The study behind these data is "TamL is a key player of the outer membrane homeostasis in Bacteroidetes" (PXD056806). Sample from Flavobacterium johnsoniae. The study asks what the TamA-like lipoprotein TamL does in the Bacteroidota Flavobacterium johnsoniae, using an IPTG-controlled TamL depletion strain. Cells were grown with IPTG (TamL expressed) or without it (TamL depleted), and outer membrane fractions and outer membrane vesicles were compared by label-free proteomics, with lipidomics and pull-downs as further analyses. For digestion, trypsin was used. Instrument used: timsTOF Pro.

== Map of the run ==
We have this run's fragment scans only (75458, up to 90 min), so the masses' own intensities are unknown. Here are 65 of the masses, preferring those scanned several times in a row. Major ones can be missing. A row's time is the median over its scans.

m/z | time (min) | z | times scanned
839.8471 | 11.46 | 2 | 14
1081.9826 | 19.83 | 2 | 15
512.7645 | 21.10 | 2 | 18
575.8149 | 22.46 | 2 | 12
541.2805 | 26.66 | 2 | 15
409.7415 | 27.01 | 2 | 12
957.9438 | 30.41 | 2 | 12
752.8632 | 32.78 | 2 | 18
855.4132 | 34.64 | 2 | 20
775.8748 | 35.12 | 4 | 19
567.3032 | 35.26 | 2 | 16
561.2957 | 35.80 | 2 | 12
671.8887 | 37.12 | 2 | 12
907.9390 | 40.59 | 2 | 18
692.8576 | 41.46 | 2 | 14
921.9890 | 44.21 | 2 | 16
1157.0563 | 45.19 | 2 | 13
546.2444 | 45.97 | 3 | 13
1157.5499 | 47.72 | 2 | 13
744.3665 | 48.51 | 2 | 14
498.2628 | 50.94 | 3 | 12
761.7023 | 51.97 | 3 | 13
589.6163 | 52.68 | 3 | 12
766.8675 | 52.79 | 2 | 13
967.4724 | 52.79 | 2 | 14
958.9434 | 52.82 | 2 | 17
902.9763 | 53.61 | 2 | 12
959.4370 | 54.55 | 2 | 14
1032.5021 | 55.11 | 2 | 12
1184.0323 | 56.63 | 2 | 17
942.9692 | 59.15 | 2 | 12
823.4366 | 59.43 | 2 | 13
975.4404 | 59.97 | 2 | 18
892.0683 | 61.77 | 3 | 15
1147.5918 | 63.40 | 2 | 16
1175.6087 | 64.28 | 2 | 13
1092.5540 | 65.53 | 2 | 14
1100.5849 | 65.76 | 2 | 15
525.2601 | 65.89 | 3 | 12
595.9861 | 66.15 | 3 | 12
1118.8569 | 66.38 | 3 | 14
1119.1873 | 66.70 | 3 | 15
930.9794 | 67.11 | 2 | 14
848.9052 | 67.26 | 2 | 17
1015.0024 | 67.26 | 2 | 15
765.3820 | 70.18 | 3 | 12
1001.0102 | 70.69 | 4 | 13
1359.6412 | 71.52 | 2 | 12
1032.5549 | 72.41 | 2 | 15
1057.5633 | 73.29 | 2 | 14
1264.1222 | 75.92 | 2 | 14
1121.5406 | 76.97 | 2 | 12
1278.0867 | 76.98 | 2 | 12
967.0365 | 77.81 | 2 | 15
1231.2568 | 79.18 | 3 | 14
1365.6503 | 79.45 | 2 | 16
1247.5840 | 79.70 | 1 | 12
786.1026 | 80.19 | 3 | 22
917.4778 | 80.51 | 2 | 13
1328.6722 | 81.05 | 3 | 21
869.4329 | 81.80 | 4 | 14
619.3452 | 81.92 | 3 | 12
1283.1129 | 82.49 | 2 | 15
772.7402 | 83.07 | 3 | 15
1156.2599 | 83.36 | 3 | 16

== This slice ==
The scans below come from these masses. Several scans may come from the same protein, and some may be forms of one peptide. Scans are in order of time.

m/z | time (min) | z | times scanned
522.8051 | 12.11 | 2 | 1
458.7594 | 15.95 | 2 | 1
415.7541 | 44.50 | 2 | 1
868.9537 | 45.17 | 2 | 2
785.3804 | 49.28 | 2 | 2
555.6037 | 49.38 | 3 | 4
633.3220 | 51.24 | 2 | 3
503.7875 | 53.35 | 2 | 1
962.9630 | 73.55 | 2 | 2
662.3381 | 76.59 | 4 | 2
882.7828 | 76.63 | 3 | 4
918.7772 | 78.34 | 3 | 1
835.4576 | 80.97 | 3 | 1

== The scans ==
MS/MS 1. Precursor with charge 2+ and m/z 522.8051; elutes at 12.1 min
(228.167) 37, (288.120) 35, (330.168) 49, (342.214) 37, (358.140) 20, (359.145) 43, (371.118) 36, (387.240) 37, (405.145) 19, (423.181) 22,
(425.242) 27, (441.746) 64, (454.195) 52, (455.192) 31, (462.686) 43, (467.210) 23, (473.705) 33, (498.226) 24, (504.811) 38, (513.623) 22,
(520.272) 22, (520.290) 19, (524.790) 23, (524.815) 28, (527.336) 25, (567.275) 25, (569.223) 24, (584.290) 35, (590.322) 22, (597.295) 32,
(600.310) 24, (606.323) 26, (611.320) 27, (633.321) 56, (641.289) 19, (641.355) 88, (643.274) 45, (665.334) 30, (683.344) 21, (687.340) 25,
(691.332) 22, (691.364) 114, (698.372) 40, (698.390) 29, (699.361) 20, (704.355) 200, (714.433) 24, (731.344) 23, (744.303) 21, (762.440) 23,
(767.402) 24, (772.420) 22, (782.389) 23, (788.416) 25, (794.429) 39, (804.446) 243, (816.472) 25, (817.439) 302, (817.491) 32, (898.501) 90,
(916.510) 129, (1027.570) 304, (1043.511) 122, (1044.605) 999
Top candidate: KVLANDGISK
How sure: 99%
Could also be: none in contention
From: D-isomer specific 2-hydroxyacid dehydrogenase, NAD-binding (Fjoh_2461, A5FH27)
Peak labels:
ion	m/z
b2	228.167
y6	633.321
b6	641.355
y7-17	687.340
b7	698.390
y7	704.355
b8-17	794.429
y8	817.439
b9	898.501
y9	916.510
precursor	1044.605

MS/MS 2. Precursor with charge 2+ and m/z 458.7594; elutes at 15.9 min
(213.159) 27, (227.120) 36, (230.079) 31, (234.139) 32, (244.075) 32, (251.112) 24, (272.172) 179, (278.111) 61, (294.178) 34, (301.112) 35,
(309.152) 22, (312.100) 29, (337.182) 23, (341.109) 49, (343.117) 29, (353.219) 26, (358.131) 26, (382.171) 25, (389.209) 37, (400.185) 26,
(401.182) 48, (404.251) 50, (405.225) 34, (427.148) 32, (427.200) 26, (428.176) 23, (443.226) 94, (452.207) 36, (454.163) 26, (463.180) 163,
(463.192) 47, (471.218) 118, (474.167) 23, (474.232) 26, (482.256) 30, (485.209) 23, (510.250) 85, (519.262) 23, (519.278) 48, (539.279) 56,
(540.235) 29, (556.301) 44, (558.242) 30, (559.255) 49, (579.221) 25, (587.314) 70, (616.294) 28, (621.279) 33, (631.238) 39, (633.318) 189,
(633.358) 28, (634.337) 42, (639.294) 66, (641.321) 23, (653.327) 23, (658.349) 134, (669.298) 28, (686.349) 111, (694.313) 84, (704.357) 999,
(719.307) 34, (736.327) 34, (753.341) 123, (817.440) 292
Relative to scan 1, the neutral mass is about 128.09 Da lighter. Shared peaks include scan 1's y6, y7 and y8.
Top candidate: VLANDGISK
How sure: 99%
Could also be: none in contention
From: D-isomer specific 2-hydroxyacid dehydrogenase, NAD-binding (Fjoh_2461, A5FH27)
Peak labels:
ion	m/z
b2	213.159
ND internal	230.079
AND internal	301.112
NDGI internal	400.185
y4	404.251
y5	519.278
y6-17	616.294
y6	633.318
y7-18	686.349
y7	704.357
y8	817.440

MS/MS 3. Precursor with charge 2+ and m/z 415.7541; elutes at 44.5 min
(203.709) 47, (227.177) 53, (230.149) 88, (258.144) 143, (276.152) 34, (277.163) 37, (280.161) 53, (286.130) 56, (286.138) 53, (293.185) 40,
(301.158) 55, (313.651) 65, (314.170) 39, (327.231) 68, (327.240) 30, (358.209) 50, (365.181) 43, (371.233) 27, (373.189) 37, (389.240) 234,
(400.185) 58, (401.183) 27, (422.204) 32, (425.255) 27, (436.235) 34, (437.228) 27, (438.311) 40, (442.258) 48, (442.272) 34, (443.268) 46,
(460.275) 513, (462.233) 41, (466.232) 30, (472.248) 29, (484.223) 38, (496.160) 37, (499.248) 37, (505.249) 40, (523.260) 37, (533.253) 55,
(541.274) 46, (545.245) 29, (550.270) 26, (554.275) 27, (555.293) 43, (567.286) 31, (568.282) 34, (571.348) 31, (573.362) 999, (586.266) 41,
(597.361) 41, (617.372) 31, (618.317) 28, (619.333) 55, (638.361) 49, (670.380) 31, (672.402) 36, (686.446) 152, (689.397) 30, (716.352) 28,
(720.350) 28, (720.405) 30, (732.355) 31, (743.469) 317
Top candidate: SGILALEK
How sure: 99%
Could also be: none in contention
From: D-isomer specific 2-hydroxyacid dehydrogenase, NAD-binding (Fjoh_2461, A5FH27)
Peak labels:
ion	m/z
IL internal	227.177
a3	230.149
b3	258.144
y2	276.152
ALE internal	314.170
b4	371.233
y3	389.240
b5	442.272
y4	460.275
y5	573.362
y6	686.446
y7	743.469

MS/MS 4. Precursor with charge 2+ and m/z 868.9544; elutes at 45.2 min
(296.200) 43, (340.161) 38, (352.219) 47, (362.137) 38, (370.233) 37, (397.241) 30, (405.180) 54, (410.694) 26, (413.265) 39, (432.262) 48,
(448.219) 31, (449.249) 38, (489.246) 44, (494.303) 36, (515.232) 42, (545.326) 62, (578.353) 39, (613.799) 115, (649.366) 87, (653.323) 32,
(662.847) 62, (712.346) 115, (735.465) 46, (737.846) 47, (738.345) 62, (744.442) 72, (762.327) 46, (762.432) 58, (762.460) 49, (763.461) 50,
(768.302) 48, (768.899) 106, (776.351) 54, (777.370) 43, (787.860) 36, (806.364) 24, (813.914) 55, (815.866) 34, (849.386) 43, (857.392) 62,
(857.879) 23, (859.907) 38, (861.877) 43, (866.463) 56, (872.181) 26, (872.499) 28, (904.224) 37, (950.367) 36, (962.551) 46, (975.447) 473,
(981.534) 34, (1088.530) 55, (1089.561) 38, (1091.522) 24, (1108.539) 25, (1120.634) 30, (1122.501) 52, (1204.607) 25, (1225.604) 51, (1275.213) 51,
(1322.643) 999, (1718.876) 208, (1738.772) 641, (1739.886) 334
Top candidate: ISLTPHIGAATGEAQDR
How sure: 99%
Could also be: none in contention
From: D-isomer specific 2-hydroxyacid dehydrogenase, NAD-binding (Fjoh_2461, A5FH27)
Peak labels:
ion	m/z
b3-18	296.200
b4-18	397.241
LTPH internal	449.249
y4	489.246
b5-18	494.303
b6	649.366
y13-17^2+	653.323
y14^2+	712.346
b7-18	744.442
b7	762.460
y15^2+	768.899
y7	776.351
b9-18	872.499
y10	975.447
y11	1088.530
y12	1225.604
y13	1322.643

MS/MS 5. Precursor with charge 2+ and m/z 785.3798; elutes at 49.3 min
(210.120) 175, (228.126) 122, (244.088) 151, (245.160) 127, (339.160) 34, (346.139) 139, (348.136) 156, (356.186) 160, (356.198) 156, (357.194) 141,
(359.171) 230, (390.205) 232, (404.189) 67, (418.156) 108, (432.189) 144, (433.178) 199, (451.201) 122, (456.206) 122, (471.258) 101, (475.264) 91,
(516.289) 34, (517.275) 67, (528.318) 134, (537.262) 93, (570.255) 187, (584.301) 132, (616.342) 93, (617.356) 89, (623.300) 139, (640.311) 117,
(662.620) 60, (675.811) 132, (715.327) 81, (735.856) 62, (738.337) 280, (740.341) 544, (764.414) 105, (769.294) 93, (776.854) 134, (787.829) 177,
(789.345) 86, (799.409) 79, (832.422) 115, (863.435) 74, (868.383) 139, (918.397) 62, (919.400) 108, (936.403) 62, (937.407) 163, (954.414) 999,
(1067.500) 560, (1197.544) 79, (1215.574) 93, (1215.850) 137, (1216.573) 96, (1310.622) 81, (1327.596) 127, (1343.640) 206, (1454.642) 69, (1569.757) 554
Top candidate: VQQFISENSFENK
How sure: 99%
Could also be: none in contention
From: DNA polymerase-3 subunit epsilon (SAMN05444388_104127, A0A1M5MCA9)
Peak labels:
ion	m/z
b2-18	210.120
b3-17	339.160
b3	356.198
y3	390.205
SENS internal	418.156
QQFI internal	517.275
y4	537.262
b5	616.342
y12^2+	735.856
y6	738.337
precursor-17^2+	776.854
b7	832.422
y8-18	936.403
y8-17	937.407
y8	954.414
y9	1067.500
y10-17	1197.544
precursor	1569.757

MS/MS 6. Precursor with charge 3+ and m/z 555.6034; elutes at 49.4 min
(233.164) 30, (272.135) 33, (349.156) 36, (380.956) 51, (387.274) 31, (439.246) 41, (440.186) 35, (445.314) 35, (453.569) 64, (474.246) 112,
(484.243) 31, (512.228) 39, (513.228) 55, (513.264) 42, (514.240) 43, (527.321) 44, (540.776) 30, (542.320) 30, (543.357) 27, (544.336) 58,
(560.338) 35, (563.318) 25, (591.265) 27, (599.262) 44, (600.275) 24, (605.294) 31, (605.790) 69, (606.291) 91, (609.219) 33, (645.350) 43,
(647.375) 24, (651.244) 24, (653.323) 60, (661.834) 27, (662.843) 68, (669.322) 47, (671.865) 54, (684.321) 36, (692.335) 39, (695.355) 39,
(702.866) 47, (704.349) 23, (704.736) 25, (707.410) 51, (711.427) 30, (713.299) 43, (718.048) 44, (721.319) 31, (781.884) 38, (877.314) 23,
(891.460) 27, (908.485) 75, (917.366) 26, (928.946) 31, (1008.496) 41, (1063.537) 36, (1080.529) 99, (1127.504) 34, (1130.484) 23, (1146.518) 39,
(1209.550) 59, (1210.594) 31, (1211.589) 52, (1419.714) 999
Top candidate: NMPLEGDSNFDGLKK
How sure: 99%
Could also be: none in contention
From: D-isomer specific 2-hydroxyacid dehydrogenase, NAD-binding (Fjoh_2461, A5FH27)
Peak labels:
ion	m/z
y4	445.314
y5	560.338
y11^2+	605.294
y12-17^2+	653.323
y12^2+	661.834
y6	707.410
y8-17	891.460
y8	908.485
y10	1080.529
y13	1419.714

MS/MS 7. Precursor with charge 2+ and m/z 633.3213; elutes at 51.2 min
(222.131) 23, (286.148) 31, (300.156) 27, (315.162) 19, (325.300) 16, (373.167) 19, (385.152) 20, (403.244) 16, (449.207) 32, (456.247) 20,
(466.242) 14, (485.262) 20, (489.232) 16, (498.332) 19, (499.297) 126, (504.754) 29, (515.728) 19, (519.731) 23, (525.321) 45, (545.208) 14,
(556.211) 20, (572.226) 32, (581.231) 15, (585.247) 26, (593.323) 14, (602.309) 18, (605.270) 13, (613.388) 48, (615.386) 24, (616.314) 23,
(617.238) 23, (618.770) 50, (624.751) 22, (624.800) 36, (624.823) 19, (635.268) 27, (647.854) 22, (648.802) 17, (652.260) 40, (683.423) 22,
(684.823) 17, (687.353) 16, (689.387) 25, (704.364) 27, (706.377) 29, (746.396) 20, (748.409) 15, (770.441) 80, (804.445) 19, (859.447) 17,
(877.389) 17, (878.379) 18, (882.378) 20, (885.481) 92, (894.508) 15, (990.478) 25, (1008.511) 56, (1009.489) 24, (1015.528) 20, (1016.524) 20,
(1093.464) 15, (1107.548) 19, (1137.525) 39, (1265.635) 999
Top candidate: KEDFDELLTR
How sure: 90%
Could also be: none in contention
From: Carbamoyl-phosphate synthase large subunit (SAMN05444388_10380, A0A1M7DXS4)
Peak labels:
ion	m/z
b3	373.167
y8^2+	504.754
precursor-17^2+	624.800
b5	635.268
y6	746.396
b7	877.389
b8	990.478
y8	1008.511
y9	1137.525
precursor	1265.635

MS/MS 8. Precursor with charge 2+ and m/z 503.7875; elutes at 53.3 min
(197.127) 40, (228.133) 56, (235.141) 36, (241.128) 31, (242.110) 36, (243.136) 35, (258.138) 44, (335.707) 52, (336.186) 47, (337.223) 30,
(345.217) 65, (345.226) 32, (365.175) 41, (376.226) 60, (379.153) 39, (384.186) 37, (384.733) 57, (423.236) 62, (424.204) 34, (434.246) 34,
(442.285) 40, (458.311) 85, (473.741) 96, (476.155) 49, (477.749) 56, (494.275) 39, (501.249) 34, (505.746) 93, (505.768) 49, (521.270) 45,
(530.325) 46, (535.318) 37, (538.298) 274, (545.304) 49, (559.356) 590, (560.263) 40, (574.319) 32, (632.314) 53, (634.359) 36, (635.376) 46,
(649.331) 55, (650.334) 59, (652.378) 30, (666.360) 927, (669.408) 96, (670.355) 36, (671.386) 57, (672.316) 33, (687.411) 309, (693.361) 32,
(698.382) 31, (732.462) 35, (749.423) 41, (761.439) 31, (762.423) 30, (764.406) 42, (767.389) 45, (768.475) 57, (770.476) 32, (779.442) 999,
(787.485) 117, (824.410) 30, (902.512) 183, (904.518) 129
Top candidate: NIIQSYIR
How sure: 90%
Could also be: none in contention
From: DNA polymerase-3 subunit epsilon (SAMN05444388_104127, A0A1M5MCA9)
Peak labels:
ion	m/z
b2	228.133
y3-17	434.246
y4-17	521.270
y4	538.298
y5-17	649.331
y5	666.360
y6-18	761.439
y6-17	762.423
y6	779.442

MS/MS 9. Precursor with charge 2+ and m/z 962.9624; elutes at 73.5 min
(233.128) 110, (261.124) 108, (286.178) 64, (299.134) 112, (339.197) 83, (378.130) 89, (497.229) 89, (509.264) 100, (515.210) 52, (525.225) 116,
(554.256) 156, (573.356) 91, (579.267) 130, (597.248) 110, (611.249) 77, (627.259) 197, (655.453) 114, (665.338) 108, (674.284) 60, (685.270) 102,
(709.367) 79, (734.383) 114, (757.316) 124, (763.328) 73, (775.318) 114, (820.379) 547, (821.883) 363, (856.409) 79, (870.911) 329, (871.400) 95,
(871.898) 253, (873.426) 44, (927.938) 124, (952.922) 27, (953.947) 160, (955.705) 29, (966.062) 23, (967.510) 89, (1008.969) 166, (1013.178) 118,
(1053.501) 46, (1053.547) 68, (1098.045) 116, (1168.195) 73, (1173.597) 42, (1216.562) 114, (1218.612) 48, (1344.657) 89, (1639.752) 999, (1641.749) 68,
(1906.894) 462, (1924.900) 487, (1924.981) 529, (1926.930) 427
Top candidate: ALTPYYYSTFEAEIEK
How sure: 90%
Could also be: none in contention
From: Carbamoyl-phosphate synthase large subunit (SAMN05444388_10380, A0A1M7DXS4)
Peak labels:
ion	m/z
b3	286.178
YYST internal	515.210
PYYYS internal	674.284
b6	709.367
y12-17^2+	763.328
y13^2+	820.379
y14^2+	870.911
precursor-18^2+	953.947
y9	1053.501
y10	1216.562
y13	1639.752

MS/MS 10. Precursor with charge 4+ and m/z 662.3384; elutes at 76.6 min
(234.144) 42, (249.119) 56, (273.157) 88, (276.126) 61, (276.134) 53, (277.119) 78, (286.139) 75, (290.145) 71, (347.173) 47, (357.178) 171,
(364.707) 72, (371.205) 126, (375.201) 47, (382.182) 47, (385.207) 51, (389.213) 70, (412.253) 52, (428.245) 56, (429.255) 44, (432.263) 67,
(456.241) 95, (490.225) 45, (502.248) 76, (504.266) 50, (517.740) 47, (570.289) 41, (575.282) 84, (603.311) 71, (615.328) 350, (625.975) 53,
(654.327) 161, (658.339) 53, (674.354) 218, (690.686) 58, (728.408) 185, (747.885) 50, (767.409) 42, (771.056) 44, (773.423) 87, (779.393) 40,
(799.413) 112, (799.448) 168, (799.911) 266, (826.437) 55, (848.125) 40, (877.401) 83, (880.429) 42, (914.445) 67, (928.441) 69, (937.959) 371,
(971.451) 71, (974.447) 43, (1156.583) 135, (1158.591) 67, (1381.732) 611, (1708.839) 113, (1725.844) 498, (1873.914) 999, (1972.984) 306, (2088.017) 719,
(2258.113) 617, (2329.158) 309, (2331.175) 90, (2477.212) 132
Top candidate: VAFAGLDVFESEPKPEMAILMHSK
How sure: 99%
Could also be: none in contention
From: D-isomer specific 2-hydroxyacid dehydrogenase, NAD-binding (Fjoh_2461, A5FH27)
Peak labels:
ion	m/z
y2	234.144
FAG internal	276.134
FE internal	277.119
GLD internal	286.139
AFAG internal	347.173
AGLD internal	357.178
y6^2+	364.707
y3	371.205
GLDV internal	385.207
b4	389.213
MAIL internal	429.255
y4	502.248
y13^3+	504.266
y10-17^2+	570.289
y5	615.328
PKPEMA internal	654.327
y17^3+	658.339
b7	674.354
y6	728.408
b8	773.423
y14^2+	799.413
y7	799.448
y16-18^2+	928.441
y10	1156.583
y12	1381.732
y15-18	1708.839
y16	1873.914
y17	1972.984
y18	2088.017
y20	2258.113
y21	2329.158

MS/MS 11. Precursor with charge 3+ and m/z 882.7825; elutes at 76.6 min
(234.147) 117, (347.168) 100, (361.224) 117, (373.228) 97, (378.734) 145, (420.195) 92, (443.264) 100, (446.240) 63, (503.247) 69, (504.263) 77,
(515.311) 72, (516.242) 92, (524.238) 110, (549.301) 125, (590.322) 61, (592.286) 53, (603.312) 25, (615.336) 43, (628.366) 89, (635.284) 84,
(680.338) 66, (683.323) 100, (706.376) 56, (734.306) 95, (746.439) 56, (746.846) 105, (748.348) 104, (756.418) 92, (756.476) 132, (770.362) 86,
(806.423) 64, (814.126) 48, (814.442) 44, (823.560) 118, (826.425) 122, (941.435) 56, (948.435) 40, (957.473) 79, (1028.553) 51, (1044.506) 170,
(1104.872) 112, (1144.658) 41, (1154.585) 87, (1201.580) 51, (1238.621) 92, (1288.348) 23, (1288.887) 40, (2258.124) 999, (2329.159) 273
The same neutral mass as scan 10, at another charge and at about the same time. Recurring here: that scan's y2, y5, y20 and y21.
Top candidate: VAFAGLDVFESEPKPEMAILMHSK
How sure: 90%
Could also be: none in contention
From: D-isomer specific 2-hydroxyacid dehydrogenase, NAD-binding (Fjoh_2461, A5FH27)
Peak labels:
ion	m/z
y2	234.147
b5	446.240
y5	615.336
y18^2+	1044.506
y22^2+	1238.621
y20	2258.124
y21	2329.159

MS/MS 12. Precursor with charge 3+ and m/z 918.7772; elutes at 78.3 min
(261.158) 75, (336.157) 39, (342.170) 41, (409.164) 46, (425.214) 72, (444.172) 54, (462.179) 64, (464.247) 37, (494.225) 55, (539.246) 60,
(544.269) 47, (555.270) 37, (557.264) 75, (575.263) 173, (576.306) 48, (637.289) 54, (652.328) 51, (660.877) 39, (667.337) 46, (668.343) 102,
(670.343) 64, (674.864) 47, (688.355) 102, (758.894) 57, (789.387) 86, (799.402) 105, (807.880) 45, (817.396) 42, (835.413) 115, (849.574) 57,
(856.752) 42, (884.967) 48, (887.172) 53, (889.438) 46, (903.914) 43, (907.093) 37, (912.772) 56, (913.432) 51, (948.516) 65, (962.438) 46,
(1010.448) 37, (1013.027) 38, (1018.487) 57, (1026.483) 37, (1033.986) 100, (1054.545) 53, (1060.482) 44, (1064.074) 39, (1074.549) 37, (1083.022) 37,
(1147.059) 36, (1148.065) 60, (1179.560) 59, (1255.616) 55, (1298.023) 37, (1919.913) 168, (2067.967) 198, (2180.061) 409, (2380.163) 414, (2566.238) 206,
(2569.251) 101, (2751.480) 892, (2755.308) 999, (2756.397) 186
Top candidate: STGESILFIDDLKDDQFYELYSR
How sure: 90%
Could also be: none in contention
From: Carbamoyl-phosphate synthase large subunit (SAMN05444388_10380, A0A1M7DXS4)
Peak labels:
ion	m/z
y3	425.214
b5-18	444.172
b5	462.179
y8-18^2+	544.269
b6-18	557.264
b6	575.263
y5	667.337
b7-18	670.343
b7	688.355
b14-18^2+	758.894
b8-18	817.396
b8	835.413
b16^2+	889.438
y14^2+	903.914
precursor-18^3+	912.772
b9	948.516
y16^2+	1033.986
y18^2+	1147.059
y15	1919.913
y17	2180.061
y19	2380.163
y21	2566.238

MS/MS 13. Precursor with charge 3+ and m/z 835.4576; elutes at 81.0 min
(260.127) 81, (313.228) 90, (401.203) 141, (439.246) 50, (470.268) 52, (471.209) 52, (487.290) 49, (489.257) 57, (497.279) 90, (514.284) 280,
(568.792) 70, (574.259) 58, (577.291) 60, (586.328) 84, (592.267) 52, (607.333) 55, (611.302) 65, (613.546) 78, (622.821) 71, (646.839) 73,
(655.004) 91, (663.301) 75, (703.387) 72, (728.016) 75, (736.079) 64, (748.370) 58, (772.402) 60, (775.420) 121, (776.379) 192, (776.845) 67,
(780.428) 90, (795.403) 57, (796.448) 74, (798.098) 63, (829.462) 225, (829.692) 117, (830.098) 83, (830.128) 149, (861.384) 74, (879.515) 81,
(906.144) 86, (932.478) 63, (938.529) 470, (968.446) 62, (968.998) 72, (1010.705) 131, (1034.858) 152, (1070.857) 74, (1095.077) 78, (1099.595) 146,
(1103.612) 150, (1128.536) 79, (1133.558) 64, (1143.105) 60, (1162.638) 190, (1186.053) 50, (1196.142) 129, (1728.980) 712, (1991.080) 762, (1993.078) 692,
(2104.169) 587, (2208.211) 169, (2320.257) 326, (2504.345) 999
Top candidate: LADTLDFPLLIRPSYVLGGQGMK
How sure: 90%
Could also be: none in contention
From: Carbamoyl-phosphate synthase large subunit (SAMN05444388_10380, A0A1M7DXS4)
Peak labels:
ion	m/z
b4	401.203
b5	514.284
y11^2+	568.792
b6-18	611.302
y12^2+	646.839
y13^2+	703.387
y8-17	772.402
b7	776.379
precursor-18^3+	829.462
y17^2+	938.529
b10	1099.595
y22^2+	1196.142
y16	1728.980
y18	1991.080
y19	2104.169
y21	2320.257
precursor	2504.345

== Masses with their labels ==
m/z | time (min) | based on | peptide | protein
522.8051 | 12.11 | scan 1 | KVLANDGISK | D-isomer specific 2-hydroxyacid dehydrogenase, NAD-binding (A5FH27)
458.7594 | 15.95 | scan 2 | VLANDGISK | D-isomer specific 2-hydroxyacid dehydrogenase, NAD-binding (A5FH27)
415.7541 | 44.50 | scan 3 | SGILALEK | D-isomer specific 2-hydroxyacid dehydrogenase, NAD-binding (A5FH27)
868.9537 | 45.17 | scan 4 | ISLTPHIGAATGEAQDR | D-isomer specific 2-hydroxyacid dehydrogenase, NAD-binding (A5FH27)
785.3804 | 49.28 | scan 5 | VQQFISENSFENK | DNA polymerase-3 subunit epsilon (A0A1M5MCA9)
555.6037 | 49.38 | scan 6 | NMPLEGDSNFDGLKK | D-isomer specific 2-hydroxyacid dehydrogenase, NAD-binding (A5FH27)
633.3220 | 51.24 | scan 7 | KEDFDELLTR | Carbamoyl-phosphate synthase large subunit (A0A1M7DXS4)
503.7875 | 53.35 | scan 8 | NIIQSYIR | DNA polymerase-3 subunit epsilon (A0A1M5MCA9)
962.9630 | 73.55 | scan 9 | ALTPYYYSTFEAEIEK | Carbamoyl-phosphate synthase large subunit (A0A1M7DXS4)
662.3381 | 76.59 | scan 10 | VAFAGLDVFESEPKPEMAILMHSK | D-isomer specific 2-hydroxyacid dehydrogenase, NAD-binding (A5FH27)
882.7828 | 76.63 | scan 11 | VAFAGLDVFESEPKPEMAILMHSK | D-isomer specific 2-hydroxyacid dehydrogenase, NAD-binding (A5FH27)
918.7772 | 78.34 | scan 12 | STGESILFIDDLKDDQFYELYSR | Carbamoyl-phosphate synthase large subunit (A0A1M7DXS4)
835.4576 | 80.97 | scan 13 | LADTLDFPLLIRPSYVLGGQGMK | Carbamoyl-phosphate synthase large subunit (A0A1M7DXS4)

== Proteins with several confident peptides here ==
- Scans 1, 2, 3, 4, 6, 10 and 11: 6 peptides of D-isomer specific 2-hydroxyacid dehydrogenase, NAD-binding (Fjoh_2461, A5FH27). These scans cover residues 2-19, 122-136 and 262-302 of its 316 residues.
- Scans 5 and 8: 2 peptides of DNA polymerase-3 subunit epsilon (SAMN05444388_104127, A0A1M5MCA9). These scans cover residues 373-385 and 442-449 of its 459 residues.
- Scans 7, 9, 12 and 13: 4 peptides of Carbamoyl-phosphate synthase large subunit (SAMN05444388_10380, A0A1M7DXS4). These scans cover residues 186-195, 537-552, 713-735 and 922-944 of its 951 residues.